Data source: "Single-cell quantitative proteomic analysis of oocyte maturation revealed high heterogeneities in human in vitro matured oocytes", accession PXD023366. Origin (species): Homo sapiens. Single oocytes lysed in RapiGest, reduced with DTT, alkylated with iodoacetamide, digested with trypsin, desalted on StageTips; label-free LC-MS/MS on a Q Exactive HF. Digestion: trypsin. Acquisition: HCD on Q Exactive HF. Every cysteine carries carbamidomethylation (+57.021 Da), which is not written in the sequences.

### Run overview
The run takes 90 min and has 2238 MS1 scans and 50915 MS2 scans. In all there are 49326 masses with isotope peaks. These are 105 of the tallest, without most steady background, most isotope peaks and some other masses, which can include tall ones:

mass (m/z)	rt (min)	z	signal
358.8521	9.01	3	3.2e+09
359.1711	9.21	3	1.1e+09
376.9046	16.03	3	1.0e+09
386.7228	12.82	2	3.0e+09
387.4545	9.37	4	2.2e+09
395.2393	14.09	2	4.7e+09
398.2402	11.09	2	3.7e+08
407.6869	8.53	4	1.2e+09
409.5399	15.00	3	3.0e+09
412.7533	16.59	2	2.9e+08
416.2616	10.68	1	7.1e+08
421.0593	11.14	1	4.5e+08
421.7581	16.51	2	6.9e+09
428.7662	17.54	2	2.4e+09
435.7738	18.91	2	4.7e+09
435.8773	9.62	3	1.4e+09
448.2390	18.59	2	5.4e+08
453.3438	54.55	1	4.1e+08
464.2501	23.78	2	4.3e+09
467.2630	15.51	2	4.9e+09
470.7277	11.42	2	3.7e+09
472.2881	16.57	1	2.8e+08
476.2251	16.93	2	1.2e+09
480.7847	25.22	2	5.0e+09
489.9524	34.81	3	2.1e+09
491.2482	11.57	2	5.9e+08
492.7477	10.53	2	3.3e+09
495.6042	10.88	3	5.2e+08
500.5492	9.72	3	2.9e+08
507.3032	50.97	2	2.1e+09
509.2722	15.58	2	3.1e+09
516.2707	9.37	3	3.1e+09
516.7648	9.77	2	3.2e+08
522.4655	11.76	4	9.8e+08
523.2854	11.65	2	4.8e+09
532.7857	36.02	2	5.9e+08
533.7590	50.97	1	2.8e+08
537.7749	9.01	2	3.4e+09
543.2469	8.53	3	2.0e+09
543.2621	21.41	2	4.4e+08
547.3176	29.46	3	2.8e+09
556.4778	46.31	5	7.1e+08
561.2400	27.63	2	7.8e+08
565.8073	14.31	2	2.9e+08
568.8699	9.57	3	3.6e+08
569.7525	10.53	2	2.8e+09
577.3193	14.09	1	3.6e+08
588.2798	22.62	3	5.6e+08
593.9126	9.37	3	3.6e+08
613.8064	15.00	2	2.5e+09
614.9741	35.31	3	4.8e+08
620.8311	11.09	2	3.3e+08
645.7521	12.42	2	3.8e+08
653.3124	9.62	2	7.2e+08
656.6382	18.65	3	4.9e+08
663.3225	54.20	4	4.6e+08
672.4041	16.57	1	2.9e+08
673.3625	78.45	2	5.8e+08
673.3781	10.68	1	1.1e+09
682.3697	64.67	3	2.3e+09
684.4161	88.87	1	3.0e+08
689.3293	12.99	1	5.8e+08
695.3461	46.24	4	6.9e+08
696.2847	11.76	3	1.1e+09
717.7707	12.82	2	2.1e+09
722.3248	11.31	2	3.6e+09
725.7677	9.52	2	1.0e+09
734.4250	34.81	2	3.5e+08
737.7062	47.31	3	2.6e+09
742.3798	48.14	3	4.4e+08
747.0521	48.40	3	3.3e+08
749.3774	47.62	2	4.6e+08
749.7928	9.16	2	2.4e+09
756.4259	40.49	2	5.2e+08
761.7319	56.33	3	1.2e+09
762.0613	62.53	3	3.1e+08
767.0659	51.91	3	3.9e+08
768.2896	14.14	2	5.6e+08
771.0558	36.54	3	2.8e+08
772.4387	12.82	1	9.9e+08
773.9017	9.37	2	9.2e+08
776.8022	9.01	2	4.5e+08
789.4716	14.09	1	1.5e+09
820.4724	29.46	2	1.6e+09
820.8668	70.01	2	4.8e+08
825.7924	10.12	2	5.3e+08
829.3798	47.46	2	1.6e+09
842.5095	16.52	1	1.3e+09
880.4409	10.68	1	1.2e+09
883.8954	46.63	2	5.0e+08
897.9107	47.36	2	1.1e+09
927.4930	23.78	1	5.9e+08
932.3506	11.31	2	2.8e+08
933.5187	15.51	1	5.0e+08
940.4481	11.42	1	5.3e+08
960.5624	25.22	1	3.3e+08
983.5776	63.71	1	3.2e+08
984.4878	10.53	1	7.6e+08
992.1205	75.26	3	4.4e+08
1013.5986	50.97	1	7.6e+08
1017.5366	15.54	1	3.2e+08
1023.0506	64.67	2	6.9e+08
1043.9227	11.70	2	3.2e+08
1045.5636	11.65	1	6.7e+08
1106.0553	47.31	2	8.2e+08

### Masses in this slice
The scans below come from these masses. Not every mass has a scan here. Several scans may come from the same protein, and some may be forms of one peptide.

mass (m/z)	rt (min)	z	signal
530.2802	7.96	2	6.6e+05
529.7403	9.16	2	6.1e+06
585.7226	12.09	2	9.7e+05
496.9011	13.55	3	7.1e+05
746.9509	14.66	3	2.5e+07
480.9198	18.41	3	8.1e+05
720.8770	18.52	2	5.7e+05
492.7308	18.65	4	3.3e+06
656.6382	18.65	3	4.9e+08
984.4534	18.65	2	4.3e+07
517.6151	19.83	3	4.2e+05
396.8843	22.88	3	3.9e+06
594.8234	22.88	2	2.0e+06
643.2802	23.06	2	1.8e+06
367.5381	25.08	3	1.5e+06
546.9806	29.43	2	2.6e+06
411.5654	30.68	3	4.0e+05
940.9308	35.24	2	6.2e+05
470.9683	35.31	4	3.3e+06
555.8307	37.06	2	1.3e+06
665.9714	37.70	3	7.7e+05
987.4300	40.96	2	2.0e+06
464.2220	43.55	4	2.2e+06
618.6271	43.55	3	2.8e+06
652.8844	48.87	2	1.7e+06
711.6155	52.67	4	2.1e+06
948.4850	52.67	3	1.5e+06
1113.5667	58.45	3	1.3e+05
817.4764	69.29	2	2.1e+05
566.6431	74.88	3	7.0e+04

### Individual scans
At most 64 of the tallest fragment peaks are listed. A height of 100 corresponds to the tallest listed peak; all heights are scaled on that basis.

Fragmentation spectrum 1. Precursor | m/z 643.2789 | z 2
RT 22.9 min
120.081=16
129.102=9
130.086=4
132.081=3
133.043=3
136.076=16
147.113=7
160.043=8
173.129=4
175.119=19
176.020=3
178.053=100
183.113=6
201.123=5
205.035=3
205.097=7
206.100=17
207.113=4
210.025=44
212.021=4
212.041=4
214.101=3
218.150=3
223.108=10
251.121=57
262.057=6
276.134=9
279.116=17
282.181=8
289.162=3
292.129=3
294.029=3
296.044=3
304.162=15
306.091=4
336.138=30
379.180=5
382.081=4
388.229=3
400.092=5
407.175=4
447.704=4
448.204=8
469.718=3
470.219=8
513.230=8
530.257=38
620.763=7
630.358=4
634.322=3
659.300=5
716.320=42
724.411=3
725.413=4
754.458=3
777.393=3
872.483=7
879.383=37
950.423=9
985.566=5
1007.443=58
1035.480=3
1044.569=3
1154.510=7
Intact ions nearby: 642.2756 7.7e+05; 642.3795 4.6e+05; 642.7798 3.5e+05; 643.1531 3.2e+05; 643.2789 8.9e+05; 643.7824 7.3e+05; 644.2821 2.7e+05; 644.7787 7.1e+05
Suggested sequence: MFGAYGEPEER (99%)
Ions assigned: {"120.08": "imm F", "136.08": "imm Y", "175.12": "y_1", "205.10": "int. FG", "251.12": "a_2", "276.13": "int. FGA", "279.12": "b_2", "292.13": "int. GAY", "304.16": "y_2", "336.14": "b_3", "379.18": "a_4", "407.18": "b_4", "513.23": "y_4-17", "530.26": "y_4", "659.30": "y_5", "716.32": "y_6", "879.38": "y_7", "950.42": "y_8", "1007.44": "y_9", "1154.51": "y_10"}

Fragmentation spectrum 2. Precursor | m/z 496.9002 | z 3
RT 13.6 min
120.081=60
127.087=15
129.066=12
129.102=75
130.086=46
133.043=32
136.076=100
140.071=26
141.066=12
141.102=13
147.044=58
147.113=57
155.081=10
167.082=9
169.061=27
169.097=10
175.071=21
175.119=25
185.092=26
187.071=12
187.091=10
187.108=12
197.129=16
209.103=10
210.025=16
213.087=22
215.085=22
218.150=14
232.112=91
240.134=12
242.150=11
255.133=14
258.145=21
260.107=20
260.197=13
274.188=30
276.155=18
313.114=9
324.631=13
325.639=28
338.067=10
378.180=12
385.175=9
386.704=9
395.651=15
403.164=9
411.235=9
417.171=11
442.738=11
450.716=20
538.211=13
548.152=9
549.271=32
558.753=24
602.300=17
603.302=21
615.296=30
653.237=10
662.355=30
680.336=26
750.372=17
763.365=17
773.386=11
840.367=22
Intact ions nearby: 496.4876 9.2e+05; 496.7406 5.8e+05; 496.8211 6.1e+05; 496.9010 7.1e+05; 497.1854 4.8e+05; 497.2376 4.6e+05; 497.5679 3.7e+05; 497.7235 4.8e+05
Suggested sequence: CVISEHMQVEEK (99%)
Ions assigned: {"129.10": "y_1-18", "130.09": "y_1-17", "133.04": "a_1", "147.11": "y_1", "232.11": "a_2", "258.15": "y_2-18", "260.11": "b_2", "276.16": "y_2", "450.72": "y_7(2+)", "558.75": "y_9(2+)", "615.30": "y_10(2+)", "763.37": "y_6"}

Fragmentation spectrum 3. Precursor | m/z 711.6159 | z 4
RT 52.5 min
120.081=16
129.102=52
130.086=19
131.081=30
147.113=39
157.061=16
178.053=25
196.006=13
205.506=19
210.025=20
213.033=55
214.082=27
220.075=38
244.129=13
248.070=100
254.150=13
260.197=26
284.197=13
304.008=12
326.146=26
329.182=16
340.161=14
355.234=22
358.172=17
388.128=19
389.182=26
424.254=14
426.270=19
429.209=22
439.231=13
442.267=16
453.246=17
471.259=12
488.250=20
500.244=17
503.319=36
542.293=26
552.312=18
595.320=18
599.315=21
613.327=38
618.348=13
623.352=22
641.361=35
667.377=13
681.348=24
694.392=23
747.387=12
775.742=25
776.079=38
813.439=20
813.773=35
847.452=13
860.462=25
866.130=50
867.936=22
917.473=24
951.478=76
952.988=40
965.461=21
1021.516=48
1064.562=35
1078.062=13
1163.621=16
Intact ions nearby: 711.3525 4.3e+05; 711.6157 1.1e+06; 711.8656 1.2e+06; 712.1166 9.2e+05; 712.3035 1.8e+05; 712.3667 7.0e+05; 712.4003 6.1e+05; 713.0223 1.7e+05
Suggested sequence: SCGTIGLIHAVANNQDKLGFEDGSVLK (99%)
Ions assigned: {"120.08": "imm F", "129.10": "y_1-18", "130.09": "y_1-17", "147.11": "y_1", "220.08": "a_2", "244.13": "int. DK", "248.07": "b_2", "260.20": "y_2", "284.20": "int. IGL", "329.18": "int. GTIG", "388.13": "b_4-18", "503.32": "y_5", "618.35": "y_6", "681.35": "y_19(3+)", "747.39": "y_7", "775.74": "y_22(3+)", "776.08": "y_22(3+) isotope", "813.44": "y_23(3+)", "813.77": "y_23(3+) isotope", "866.13": "y_25(3+)", "867.94": "y_16(2+)", "917.47": "y_17(2+)", "951.48": "y_9", "952.99": "y_18(2+)", "1021.52": "y_19(2+)", "1064.56": "y_10", "1078.06": "y_20(2+)"}

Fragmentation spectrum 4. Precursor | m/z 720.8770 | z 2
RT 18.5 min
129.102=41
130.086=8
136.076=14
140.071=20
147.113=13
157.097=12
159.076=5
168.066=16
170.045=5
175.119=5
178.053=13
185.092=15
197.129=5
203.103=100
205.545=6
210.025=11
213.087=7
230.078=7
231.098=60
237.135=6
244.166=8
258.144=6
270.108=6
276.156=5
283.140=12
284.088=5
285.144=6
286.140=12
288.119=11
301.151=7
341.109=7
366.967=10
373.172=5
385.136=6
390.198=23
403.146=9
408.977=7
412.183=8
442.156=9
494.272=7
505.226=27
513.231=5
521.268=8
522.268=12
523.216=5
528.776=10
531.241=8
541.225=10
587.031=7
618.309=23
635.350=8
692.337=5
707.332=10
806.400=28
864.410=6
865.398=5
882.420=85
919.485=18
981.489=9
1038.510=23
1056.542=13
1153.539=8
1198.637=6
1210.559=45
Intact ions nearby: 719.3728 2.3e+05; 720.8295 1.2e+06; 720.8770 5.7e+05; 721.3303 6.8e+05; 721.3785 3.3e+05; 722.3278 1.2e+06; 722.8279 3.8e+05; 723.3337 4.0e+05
Suggested sequence: GVEVHIVADATSSR (99%)
Ions assigned: {"129.10": "a_2", "157.10": "b_2", "175.12": "y_1", "258.14": "a_3", "286.14": "b_3", "494.27": "a_5", "521.27": "y_5", "522.27": "b_5", "528.78": "y_10(2+)", "635.35": "b_6", "707.33": "y_7", "806.40": "y_8", "919.49": "y_9", "1056.54": "y_10"}

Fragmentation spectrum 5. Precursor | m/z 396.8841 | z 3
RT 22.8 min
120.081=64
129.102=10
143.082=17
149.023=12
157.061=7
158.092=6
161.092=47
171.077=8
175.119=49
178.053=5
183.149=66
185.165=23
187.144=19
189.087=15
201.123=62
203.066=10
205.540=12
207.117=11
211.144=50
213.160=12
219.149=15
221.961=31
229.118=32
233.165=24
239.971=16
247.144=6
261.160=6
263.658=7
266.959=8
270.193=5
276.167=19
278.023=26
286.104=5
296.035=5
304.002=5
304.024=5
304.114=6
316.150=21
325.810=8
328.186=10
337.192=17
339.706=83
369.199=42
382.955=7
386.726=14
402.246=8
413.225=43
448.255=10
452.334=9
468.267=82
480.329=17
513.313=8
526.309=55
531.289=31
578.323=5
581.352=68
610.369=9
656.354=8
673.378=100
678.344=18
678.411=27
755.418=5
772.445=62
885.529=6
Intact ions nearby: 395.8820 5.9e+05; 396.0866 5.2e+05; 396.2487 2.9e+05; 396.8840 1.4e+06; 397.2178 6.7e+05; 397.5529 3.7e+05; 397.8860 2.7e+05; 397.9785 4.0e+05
Suggested sequence: TSDIVFLHTR (99%)
Ions assigned: {"120.08": "imm F", "158.09": "y_1-17", "161.09": "a_2", "171.08": "b_2-18", "175.12": "y_1", "189.09": "b_2", "207.12": "y_3(2+)", "263.66": "y_4(2+)", "276.17": "y_2", "286.10": "b_3-18", "304.11": "b_3", "316.15": "int. SDI", "328.19": "y_5-18(2+)", "337.19": "y_5(2+)", "386.73": "y_6(2+)", "413.23": "y_3", "526.31": "y_4", "656.35": "y_5-17", "673.38": "y_5", "755.42": "y_6-17", "772.45": "y_6", "885.53": "y_7"}

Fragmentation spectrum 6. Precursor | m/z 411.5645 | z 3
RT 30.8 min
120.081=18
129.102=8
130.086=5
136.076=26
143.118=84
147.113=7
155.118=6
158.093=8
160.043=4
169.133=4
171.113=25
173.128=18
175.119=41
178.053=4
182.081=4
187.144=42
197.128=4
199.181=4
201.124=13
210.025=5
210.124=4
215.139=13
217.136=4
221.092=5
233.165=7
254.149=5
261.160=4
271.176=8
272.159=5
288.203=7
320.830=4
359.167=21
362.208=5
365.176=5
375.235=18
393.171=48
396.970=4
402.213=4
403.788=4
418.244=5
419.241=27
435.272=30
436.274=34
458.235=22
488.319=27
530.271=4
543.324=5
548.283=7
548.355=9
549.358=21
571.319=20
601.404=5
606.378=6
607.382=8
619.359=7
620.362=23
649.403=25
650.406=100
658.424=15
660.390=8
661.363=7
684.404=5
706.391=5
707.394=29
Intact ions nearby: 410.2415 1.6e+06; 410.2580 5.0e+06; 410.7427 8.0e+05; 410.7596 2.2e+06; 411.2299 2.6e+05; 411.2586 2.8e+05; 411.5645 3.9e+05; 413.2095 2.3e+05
Suggested sequence: unidentified

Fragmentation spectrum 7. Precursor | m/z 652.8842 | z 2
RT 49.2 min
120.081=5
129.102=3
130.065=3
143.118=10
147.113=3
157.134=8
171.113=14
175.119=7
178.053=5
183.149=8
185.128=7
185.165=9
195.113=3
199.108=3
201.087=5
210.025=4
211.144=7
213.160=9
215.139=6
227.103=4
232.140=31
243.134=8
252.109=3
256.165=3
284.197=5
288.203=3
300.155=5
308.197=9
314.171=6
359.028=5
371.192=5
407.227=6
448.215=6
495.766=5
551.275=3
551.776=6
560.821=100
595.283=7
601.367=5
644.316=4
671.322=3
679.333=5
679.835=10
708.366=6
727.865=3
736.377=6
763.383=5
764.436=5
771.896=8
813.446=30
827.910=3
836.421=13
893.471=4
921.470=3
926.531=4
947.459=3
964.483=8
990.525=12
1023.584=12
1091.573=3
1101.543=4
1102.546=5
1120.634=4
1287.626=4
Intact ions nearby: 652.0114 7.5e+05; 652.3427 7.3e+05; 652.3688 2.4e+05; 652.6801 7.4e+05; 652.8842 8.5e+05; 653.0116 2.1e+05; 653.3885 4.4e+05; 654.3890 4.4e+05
Suggested sequence: AIPPIPDEVVVR (99%)
Ions assigned: {"157.13": "a_2", "175.12": "y_1", "185.13": "b_2", "308.20": "int. IPP", "407.23": "y_7(2+)", "560.82": "y_10(2+)", "601.37": "y_5", "813.45": "y_7", "926.53": "y_8", "1023.58": "y_9", "1120.63": "y_10"}
Probably mixed in: LGLEALAANHQQLFTDGR [z=3] - b_2 171.11, y_2 232.14, b_3 284.20, y_4 448.22, y_5 595.28, y_6 708.37, y_7 836.42, y_8 964.48, y_9 1101.54

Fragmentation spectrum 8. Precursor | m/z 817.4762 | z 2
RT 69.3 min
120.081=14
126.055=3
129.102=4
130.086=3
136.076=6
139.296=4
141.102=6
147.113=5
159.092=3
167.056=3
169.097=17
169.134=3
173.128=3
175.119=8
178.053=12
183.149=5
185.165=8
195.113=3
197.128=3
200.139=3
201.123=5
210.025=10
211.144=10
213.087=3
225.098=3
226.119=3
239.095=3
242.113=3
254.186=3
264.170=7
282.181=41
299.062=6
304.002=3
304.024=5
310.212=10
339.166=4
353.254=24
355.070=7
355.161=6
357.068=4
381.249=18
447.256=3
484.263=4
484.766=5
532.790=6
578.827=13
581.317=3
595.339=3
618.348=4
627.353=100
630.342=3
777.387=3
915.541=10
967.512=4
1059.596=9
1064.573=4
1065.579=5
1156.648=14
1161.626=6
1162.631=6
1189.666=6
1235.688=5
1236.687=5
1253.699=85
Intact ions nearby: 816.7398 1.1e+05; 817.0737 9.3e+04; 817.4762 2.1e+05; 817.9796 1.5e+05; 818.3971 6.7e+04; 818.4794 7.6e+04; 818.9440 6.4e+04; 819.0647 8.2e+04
Suggested sequence: APLVPPGSPVVNALFR (90%)
Ions assigned: {"120.08": "imm F", "141.10": "a_2", "169.10": "b_2", "169.13": "int. VP-28", "175.12": "y_1", "183.15": "int. PL-28", "195.11": "int. PP", "197.13": "int. VP", "211.14": "int. PL", "242.11": "int. PGS", "254.19": "a_3", "264.17": "b_3-18", "282.18": "b_3", "310.21": "int. PLV", "339.17": "int. PPGS", "353.25": "a_4", "381.25": "b_4", "578.83": "y_11(2+)", "618.35": "y_12-18(2+)", "627.35": "y_12(2+)", "1059.60": "y_10", "1156.65": "y_11", "1235.69": "y_12-18", "1236.69": "y_12-18 isotope", "1253.70": "y_12"}

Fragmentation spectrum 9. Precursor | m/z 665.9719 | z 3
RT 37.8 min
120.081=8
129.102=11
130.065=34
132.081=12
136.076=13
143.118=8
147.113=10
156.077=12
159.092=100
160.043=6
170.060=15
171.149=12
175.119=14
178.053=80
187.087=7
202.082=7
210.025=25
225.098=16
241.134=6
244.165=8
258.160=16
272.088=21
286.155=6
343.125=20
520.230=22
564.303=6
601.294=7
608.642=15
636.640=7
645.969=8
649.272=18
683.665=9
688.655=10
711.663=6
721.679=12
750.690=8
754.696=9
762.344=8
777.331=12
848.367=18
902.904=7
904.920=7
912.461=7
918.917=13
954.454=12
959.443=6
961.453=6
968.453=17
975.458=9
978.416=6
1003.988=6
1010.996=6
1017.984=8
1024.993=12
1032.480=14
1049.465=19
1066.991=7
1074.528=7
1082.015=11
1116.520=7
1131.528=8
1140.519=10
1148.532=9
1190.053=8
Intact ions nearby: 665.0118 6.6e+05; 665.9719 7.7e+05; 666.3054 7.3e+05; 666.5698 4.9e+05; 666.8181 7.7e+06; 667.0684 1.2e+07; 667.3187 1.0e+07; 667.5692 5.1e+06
Suggested sequence: [+27.9949]-NEAIQAAHDAVAQEGQCR (85%)
Ions assigned: {"175.12": "y_1", "272.09": "b_2", "343.13": "b_3", "520.23": "y_4", "649.27": "y_5", "762.34": "y_14-17(2+)", "777.33": "y_6", "848.37": "y_7", "918.92": "y_17-17(2+)", "1049.47": "b_10", "1148.53": "b_11"}

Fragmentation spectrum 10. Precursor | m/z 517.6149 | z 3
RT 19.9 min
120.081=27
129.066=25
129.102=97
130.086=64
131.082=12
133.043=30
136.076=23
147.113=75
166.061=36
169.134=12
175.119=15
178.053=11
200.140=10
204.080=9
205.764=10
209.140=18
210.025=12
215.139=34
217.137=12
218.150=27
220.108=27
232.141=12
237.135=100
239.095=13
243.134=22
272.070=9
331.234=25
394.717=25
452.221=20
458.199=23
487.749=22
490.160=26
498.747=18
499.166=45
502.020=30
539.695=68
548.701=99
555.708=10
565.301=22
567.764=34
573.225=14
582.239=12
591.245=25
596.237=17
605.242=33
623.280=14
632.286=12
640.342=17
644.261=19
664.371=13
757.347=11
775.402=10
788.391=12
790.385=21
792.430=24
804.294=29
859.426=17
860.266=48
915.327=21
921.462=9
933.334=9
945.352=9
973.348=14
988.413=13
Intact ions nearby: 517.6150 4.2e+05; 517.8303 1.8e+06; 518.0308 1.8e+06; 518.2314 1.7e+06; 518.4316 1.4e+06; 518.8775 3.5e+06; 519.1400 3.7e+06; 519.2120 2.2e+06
Suggested sequence: GTIGLIHAVANNQDK (85%)
Ions assigned: {"129.10": "y_1-18", "130.09": "y_1-17", "131.08": "a_2", "147.11": "y_1", "498.75": "y_9(2+)", "640.34": "y_12(2+)", "788.39": "y_7", "859.43": "y_8"}

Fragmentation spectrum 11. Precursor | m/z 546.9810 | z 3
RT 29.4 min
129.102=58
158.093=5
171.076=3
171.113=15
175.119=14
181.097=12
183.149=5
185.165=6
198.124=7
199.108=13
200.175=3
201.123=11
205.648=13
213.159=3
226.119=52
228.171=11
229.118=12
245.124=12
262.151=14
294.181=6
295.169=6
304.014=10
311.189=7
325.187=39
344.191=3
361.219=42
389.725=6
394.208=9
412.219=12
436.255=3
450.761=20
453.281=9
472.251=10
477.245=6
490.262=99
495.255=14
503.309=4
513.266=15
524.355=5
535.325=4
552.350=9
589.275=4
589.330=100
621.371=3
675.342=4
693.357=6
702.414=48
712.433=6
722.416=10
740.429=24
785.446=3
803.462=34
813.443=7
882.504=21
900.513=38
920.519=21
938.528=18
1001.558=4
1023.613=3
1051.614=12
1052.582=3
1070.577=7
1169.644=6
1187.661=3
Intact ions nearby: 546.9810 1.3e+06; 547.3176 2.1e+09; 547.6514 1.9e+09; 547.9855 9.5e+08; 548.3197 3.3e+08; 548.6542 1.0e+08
Suggested sequence: no confident match
A peptide near this m/z would explain some peaks: KVPQVSTPTLVEVSR [z=3] - y_1 175.12, b_2 228.17, y_2 262.15, y_3 361.22, b_4 453.28, y_4 490.26, b_5 552.35, y_5 589.33, y_6 702.41, b_7 740.43, y_7 803.46, y_8 900.51, b_9 938.53, y_9 1001.56, b_10 1051.61, y_11 1187.66

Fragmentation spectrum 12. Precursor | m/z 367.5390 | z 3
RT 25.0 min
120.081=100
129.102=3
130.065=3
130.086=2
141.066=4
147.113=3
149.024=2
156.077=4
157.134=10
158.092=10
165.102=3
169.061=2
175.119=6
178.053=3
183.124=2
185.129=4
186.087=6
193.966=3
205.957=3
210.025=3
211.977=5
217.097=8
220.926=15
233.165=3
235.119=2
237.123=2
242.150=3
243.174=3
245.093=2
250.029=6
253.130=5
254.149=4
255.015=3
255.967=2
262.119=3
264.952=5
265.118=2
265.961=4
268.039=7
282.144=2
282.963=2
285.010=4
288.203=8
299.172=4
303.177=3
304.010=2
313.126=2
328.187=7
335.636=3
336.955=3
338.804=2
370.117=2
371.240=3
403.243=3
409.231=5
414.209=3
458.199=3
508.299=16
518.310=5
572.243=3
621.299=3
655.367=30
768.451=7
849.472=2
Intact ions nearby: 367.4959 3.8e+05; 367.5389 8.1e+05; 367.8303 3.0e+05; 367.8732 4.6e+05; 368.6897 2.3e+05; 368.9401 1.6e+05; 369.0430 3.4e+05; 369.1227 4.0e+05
Suggested sequence: FNALFVRPH (99%)
Ions assigned: {"120.08": "imm F", "156.08": "y_1", "157.13": "int. AL-28", "158.09": "int. NA-28", "185.13": "int. AL", "186.09": "int. NA", "235.12": "y_2-18", "245.09": "b_2-17", "253.13": "y_2", "262.12": "b_2", "299.17": "int. NAL", "328.19": "y_5(2+)", "403.24": "int. FVR", "409.23": "y_3", "508.30": "y_4", "655.37": "y_5", "768.45": "y_6"}

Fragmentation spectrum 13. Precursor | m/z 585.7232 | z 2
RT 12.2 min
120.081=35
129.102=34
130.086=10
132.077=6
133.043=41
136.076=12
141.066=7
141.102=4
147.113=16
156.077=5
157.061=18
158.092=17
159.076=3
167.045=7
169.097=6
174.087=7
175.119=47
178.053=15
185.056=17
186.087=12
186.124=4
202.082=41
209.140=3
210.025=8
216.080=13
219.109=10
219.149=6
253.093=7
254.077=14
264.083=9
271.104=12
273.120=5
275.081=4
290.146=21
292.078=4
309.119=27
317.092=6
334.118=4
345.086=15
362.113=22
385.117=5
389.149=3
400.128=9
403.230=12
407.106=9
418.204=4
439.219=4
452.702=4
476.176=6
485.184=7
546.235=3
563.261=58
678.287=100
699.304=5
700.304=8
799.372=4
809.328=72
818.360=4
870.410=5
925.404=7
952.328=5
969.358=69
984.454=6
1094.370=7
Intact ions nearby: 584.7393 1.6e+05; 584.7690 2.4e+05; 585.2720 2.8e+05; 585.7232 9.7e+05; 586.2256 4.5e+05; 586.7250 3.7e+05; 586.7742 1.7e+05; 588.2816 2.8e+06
Suggested sequence: SNCMDCLDR (99%)
Ions assigned: {"133.04": "imm C(cam)", "158.09": "y_1-17", "174.09": "a_2", "175.12": "y_1", "185.06": "b_2-17", "202.08": "b_2", "264.08": "int. CM-28", "273.12": "y_2-17", "275.08": "int. NC", "290.15": "y_2", "292.08": "int. CM", "334.12": "a_3", "345.09": "b_3-17", "362.11": "b_3", "389.15": "int. DCL", "403.23": "y_3", "407.11": "int. CMD", "476.18": "y_7-18(2+)", "485.18": "y_7(2+)", "546.24": "y_4-17", "563.26": "y_4", "678.29": "y_5", "809.33": "y_6", "952.33": "y_7-17", "969.36": "y_7"}

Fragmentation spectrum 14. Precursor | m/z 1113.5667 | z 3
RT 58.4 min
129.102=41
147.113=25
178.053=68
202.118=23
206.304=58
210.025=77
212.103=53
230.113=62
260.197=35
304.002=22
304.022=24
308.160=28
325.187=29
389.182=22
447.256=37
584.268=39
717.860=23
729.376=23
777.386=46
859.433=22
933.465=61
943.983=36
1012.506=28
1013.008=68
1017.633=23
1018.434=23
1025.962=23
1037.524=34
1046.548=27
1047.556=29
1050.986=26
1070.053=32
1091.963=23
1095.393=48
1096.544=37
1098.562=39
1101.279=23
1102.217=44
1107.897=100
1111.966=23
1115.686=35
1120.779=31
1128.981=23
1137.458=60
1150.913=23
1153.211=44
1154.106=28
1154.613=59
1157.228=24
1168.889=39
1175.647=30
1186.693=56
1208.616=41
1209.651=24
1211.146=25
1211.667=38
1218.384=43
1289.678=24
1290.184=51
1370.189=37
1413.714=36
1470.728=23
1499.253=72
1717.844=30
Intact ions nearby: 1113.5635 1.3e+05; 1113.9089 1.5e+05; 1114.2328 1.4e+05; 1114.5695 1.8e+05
Suggested sequence: QTIGNSCGTIGLIHAVANNQDKLGFED[-18.0106]GSVLK (20%); or QTIGNSCGTIGLIHAVANNQDKLGFE[-18.0106]DGSVLK (10%); or QTIGNSCGTIGLIHAVANNQDKLGFEDGS[-18.0106]VLK (10%)
Too few site-determining ions to place the modification firmly.
Ions assigned under the best match: {"129.10": "y_1-18", "147.11": "y_1", "202.12": "a_2", "212.10": "b_2-18", "230.11": "b_2", "260.20": "y_2", "325.19": "b_3-18", "584.27": "b_6-17", "717.86": "b_14-18(2+)", "729.38": "y_7", "933.47": "y_9", "943.98": "y_18(2+)", "1012.51": "y_19(2+)", "1046.55": "y_10", "1047.56": "y_10 isotope", "1107.90": "prec-17(3+)", "1154.11": "y_22(2+)", "1154.61": "y_22(2+) isotope", "1289.68": "y_12", "1370.19": "b_26(2+)"}

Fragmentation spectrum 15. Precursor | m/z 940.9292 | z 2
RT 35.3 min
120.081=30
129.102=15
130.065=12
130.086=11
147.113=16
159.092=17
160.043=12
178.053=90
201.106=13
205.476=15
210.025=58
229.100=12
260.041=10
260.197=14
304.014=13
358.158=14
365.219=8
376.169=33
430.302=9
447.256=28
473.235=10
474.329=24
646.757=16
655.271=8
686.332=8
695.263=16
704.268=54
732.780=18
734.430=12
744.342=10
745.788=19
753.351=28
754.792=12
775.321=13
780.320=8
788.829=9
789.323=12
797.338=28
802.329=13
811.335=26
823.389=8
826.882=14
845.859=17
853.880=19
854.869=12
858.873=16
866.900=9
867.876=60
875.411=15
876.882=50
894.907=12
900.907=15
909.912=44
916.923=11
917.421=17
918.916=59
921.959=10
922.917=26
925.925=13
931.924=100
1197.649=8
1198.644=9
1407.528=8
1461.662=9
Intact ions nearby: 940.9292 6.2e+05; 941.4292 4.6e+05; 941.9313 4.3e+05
Suggested sequence: MPFPVNHGASSEDTLLK with a calcium ion in place of two protons (+37.947 Da) (unlocalised) (90%)
Ions assigned: {"120.08": "imm F", "129.10": "y_1-18", "130.09": "y_1-17", "147.11": "y_1", "201.11": "a_2", "229.10": "b_2", "260.20": "y_2", "358.16": "b_3-18", "376.17": "b_3", "474.33": "y_4", "646.76": "b_12(2+)", "686.33": "b_6", "695.26": "b_13-18(2+)", "704.27": "b_13(2+)", "744.34": "y_14-18(2+)", "745.79": "b_14-18(2+)", "753.35": "y_14(2+)", "754.79": "b_14(2+)", "802.33": "b_15-18(2+)", "811.34": "b_15(2+)", "823.39": "b_7", "826.88": "y_15(2+)", "858.87": "b_16-18(2+)", "866.90": "y_16-17(2+)", "867.88": "b_16(2+)", "875.41": "y_16(2+)", "931.92": "prec-18(2+)", "1407.53": "b_13"}

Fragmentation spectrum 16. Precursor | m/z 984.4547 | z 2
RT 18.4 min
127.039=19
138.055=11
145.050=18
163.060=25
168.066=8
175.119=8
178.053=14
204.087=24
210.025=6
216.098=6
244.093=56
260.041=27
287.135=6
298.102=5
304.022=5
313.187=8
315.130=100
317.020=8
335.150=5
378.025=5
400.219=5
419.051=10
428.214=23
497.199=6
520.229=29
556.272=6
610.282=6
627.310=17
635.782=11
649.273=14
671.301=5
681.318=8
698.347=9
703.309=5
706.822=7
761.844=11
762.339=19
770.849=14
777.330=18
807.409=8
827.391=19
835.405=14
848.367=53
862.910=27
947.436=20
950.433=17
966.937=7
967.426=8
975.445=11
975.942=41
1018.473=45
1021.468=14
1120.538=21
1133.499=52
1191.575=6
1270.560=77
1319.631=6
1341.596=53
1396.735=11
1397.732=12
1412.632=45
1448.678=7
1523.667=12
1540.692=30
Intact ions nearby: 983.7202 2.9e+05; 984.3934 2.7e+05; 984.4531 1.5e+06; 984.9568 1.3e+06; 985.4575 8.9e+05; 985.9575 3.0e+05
Relative to scan 9, this peptide measures about 28.00 Da lighter. The peaks in common include scan 9's y_1, y_4, y_5, y_6 and y_7. Shifted by that mass: scan 9's b_2 to 244.09, b_3 to 315.13, b_10 to 1021.47, b_11 to 1120.54.
Suggested sequence: NEAIQAAHDAVAQEGQCR (99%)
Ions assigned: {"175.12": "y_1", "216.10": "a_2", "244.09": "b_2", "287.14": "a_3", "298.10": "b_3-17", "313.19": "int. AIQ", "315.13": "b_3", "335.15": "y_2", "400.22": "a_4", "428.21": "b_4", "520.23": "y_4", "556.27": "b_5", "610.28": "b_6-17", "627.31": "b_6", "635.78": "y_11(2+)", "649.27": "y_5", "671.30": "y_12(2+)", "681.32": "b_7-17", "698.35": "b_7", "706.82": "y_13(2+)", "761.84": "y_14-18(2+)", "762.34": "y_14-17(2+)", "770.85": "y_14(2+)", "777.33": "y_6", "807.41": "a_8", "827.39": "y_15(2+)", "835.41": "b_8", "848.37": "y_7", "862.91": "y_16(2+)", "947.44": "y_8", "950.43": "b_9", "975.45": "prec-18(2+)", "975.94": "prec-17(2+)", "1018.47": "y_9", "1021.47": "b_10", "1120.54": "b_11", "1133.50": "y_10", "1191.58": "b_12", "1270.56": "y_11", "1319.63": "b_13", "1341.60": "y_12", "1412.63": "y_13", "1448.68": "b_14", "1523.67": "y_14-17", "1540.69": "y_14"}

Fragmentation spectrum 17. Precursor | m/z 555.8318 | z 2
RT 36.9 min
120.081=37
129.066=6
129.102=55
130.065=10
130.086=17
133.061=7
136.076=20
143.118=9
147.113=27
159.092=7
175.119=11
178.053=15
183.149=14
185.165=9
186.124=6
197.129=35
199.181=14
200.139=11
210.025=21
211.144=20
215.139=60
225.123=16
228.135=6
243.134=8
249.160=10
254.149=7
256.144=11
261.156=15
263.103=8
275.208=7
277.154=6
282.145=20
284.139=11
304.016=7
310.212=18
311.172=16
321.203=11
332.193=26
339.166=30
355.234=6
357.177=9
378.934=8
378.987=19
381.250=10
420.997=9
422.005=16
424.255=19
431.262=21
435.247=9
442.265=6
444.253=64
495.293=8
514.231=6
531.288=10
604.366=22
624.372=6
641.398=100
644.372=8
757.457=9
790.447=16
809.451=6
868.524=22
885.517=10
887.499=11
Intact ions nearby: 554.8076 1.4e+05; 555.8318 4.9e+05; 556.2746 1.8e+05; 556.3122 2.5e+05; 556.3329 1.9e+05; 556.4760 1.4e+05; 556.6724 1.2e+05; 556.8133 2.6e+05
Suggested sequence: ELGGIPIVANK (99%)
Ions assigned: {"129.10": "y_1-18", "130.09": "y_1-17", "147.11": "y_1", "215.14": "a_2", "225.12": "b_2-18", "228.14": "int. LGG", "243.13": "b_2", "261.16": "y_2", "282.15": "b_3-18", "310.21": "int. PIV", "321.20": "y_6(2+)", "332.19": "y_3", "339.17": "b_4-18", "357.18": "b_4", "381.25": "int. GIPI", "431.26": "y_4", "495.29": "int. PIVAN", "624.37": "y_6-17", "641.40": "y_6", "868.52": "y_9"}

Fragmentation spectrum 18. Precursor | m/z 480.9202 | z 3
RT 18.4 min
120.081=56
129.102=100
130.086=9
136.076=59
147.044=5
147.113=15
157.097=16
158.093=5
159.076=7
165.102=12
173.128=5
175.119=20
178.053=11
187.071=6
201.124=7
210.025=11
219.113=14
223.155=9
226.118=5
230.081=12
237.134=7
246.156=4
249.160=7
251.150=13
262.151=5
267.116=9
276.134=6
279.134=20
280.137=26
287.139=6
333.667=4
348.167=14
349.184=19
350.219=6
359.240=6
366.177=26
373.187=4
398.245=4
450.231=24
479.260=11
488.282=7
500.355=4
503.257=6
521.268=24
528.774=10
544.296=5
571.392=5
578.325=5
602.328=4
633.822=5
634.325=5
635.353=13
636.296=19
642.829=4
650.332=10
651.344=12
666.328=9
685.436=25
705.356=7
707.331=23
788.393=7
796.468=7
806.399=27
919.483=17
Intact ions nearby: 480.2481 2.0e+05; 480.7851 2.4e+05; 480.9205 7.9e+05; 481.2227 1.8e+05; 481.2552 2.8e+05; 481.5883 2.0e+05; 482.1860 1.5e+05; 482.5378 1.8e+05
The same neutral mass as scan 4, in a different charge state and at about the same time. Recurring here: scan 4's b_2, b_6, y_1, y_5, y_7, y_8, y_9 and y_10(2+).
Suggested sequence: GVEVHIVADATSSR (99%)
Ions assigned: {"129.10": "a_2", "157.10": "b_2", "158.09": "y_1-17", "159.08": "int. AD-28", "175.12": "y_1", "187.07": "int. AD", "223.16": "int. HI-28", "237.13": "int. VH", "251.15": "int. HI", "262.15": "y_2", "348.17": "int. EVH-18", "349.18": "y_3", "350.22": "int. VHI", "366.18": "int. EVH", "450.23": "y_4", "479.26": "int. EVHI", "503.26": "y_5-18", "521.27": "y_5", "528.77": "y_10(2+)", "633.82": "b_13(2+)", "634.33": "y_12-17(2+)", "635.35": "b_6", "636.30": "y_6", "642.83": "y_12(2+)", "707.33": "y_7", "788.39": "y_8-18", "806.40": "y_8", "919.48": "y_9"}

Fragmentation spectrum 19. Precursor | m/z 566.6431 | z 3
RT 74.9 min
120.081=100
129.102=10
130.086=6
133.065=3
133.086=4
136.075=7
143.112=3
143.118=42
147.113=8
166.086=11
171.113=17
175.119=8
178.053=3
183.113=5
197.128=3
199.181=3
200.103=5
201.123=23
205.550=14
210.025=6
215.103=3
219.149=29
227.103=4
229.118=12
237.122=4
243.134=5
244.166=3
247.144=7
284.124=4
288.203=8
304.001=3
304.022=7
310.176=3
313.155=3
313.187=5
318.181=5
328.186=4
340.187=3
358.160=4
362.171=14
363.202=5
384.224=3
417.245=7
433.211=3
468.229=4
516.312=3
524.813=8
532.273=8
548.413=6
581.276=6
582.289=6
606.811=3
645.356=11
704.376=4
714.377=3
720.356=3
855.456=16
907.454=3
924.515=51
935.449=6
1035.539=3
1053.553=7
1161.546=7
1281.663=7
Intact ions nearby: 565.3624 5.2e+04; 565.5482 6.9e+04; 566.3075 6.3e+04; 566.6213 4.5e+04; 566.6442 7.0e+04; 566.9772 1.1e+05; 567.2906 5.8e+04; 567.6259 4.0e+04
Suggested sequence: AVFVDLEPT[-18.0106]VIDEIR (70%); or AVFVDLEPTVID[-18.0106]EIR (15%)
Too few site-determining ions to place the modification firmly.
Ions assigned under the best match: {"120.08": "imm F", "143.12": "a_2", "171.11": "b_2", "175.12": "y_1", "183.11": "int. T[-18.0106]V", "201.12": "int. DL-28", "215.10": "int. VD", "219.15": "int. VF-28", "227.10": "int. EP", "229.12": "int. DL", "243.13": "int. LE", "247.14": "int. VF", "288.20": "y_2", "318.18": "b_3", "328.19": "int. VDL", "340.19": "int. LEP", "358.16": "int. DLE", "362.17": "int. FVD", "417.25": "b_4", "532.27": "b_5", "645.36": "b_6", "924.52": "y_8", "1035.54": "b_10-18", "1053.55": "b_10", "1281.66": "b_12"}

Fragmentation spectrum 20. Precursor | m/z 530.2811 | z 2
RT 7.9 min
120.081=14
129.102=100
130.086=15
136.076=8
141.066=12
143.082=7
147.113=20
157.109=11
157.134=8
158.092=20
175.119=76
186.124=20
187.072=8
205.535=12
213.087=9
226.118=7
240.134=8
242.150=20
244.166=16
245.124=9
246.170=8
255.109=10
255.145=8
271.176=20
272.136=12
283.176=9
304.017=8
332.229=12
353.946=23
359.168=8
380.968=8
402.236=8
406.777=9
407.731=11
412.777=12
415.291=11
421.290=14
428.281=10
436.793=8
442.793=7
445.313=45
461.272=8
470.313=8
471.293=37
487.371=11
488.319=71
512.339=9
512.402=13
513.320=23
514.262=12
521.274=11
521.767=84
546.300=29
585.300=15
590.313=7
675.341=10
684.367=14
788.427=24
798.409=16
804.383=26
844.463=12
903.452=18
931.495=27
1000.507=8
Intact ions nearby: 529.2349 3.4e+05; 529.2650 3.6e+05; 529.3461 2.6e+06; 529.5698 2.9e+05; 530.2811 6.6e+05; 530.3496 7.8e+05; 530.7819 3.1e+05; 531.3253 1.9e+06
Suggested sequence: RDLEAVNSR (99%)
Ions assigned: {"157.11": "y_1-18", "158.09": "y_1-17", "175.12": "y_1", "245.12": "y_2-17", "255.11": "b_2-17", "272.14": "b_2", "359.17": "y_3-17", "514.26": "b_4", "521.27": "prec-18(2+)", "521.77": "prec-17(2+)", "546.30": "y_5", "585.30": "b_5", "675.34": "y_6", "684.37": "b_6", "788.43": "y_7", "798.41": "b_7", "903.45": "y_8"}

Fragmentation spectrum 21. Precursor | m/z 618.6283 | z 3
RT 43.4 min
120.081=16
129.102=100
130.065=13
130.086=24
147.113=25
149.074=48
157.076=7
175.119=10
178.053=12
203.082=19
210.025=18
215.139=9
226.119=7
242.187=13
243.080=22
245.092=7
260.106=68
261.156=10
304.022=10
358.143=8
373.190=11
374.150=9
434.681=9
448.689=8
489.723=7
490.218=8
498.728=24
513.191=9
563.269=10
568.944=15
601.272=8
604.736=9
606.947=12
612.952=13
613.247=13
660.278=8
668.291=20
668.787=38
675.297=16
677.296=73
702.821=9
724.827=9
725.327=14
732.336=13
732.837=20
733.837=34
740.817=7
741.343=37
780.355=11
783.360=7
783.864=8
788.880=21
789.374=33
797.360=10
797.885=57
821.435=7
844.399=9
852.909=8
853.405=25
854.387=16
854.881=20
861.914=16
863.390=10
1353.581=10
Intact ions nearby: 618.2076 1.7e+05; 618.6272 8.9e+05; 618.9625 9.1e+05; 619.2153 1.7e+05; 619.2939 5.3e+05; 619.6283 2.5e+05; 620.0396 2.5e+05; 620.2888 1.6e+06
Suggested sequence: MQLKPMEINPEMLNK with a calcium ion in place of two protons (+37.947 Da); the site is not settled (90%)
Ions assigned: {"129.10": "y_1-18", "130.09": "y_1-17", "147.11": "y_1", "242.19": "int. LK", "243.08": "b_2-17", "260.11": "b_2", "261.16": "y_2", "358.14": "int. PME", "373.19": "b_3", "489.72": "y_8-18(2+)", "490.22": "y_8-17(2+)", "498.73": "y_8(2+)", "612.95": "prec-17(3+)", "668.29": "y_11-18(2+)", "668.79": "y_11-17(2+)", "675.30": "b_11(2+)", "677.30": "y_11(2+)", "732.34": "y_12-18(2+)", "732.84": "y_12-17(2+)", "740.82": "b_12(2+)", "741.34": "y_12(2+)", "788.88": "y_13-18(2+)", "789.37": "y_13-17(2+)", "797.36": "b_13(2+)", "797.89": "y_13(2+)", "852.91": "y_14-18(2+)", "853.41": "y_14-17(2+)", "854.39": "b_14(2+)", "854.88": "b_14(2+) isotope", "861.91": "y_14(2+)", "1353.58": "y_11"}

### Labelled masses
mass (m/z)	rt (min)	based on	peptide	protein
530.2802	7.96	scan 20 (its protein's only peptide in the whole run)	RDLEAVNSR	CCDC167 (rests on one peptide)
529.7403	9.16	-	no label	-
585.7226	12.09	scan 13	SNCMDCLDR	SACM1L
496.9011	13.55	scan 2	CVISEHMQVEEK	GSDME
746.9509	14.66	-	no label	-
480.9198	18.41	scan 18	GVEVHIVADATSSR	ISOC1
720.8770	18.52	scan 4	GVEVHIVADATSSR	ISOC1
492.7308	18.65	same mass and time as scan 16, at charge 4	NEAIQAAHDAVAQEGQCR	UCHL1
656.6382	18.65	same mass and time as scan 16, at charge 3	NEAIQAAHDAVAQEGQCR	UCHL1
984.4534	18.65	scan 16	NEAIQAAHDAVAQEGQCR	UCHL1
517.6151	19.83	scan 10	GTIGLIHAVANNQDK	UCHL1
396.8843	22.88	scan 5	TSDIVFLHTR	TLE7
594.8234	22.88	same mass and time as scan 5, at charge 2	TSDIVFLHTR	TLE7
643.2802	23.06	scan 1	MFGAYGEPEER	TLE7
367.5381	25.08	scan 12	FNALFVRPH	DYNC1H1
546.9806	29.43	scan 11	no label	-
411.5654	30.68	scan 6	no label	-
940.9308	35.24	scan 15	MPFPVNHGASSEDTLLK, carrying a calcium ion in place of two protons (+37.947 Da) at an undetermined site	UCHL1
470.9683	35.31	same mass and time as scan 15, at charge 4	MPFPVNHGASSEDTLLK with a calcium ion in place of two protons (+37.947 Da); the site is not settled	UCHL1
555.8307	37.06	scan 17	ELGGIPIVANK	ARMC10
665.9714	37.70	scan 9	[+27.9949]-NEAIQAAHDAVAQEGQCR	UCHL1
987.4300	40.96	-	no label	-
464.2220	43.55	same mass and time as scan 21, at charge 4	MQLKPMEINPEMLNK and a calcium ion in place of two protons (+37.947 Da), position not fixed by the fragments	UCHL1
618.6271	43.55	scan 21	MQLKPMEINPEMLNK with a calcium ion in place of two protons (+37.947 Da) (unlocalised)	UCHL1
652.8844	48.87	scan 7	AIPPIPDEVVVR	TLE7
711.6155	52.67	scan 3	SCGTIGLIHAVANNQDKLGFEDGSVLK	UCHL1
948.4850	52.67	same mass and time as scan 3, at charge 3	SCGTIGLIHAVANNQDKLGFEDGSVLK	UCHL1
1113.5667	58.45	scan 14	QTIGNSCGTIGLIHAVANNQDKLGFED[-18.0106]GSVLK (only a guess)	UCHL1, if the peptide is right
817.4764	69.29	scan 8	APLVPPGSPVVNALFR	ISYNA1
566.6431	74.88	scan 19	AVFVDLEPT[-18.0106]VIDEIR (site uncertain)	TUBA4A

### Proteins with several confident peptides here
- Scans 1, 5 and 7: 3 peptides of Transducin-like enhancer protein 7 (TLE7, A0A1W2PR48). These scans cover residues 12-22, 130-141 and 350-359 of its 441 residues.
- Scans 3, 9, 10, 15, 16 and 21: 5 peptides of Ubiquitin carboxyl-terminal hydrolase isozyme L1 (UCHL1, P09936). These scans cover residues 1-15, 89-115, 136-153 and 179-195 of its 223 residues. Scan 14 may belong here too.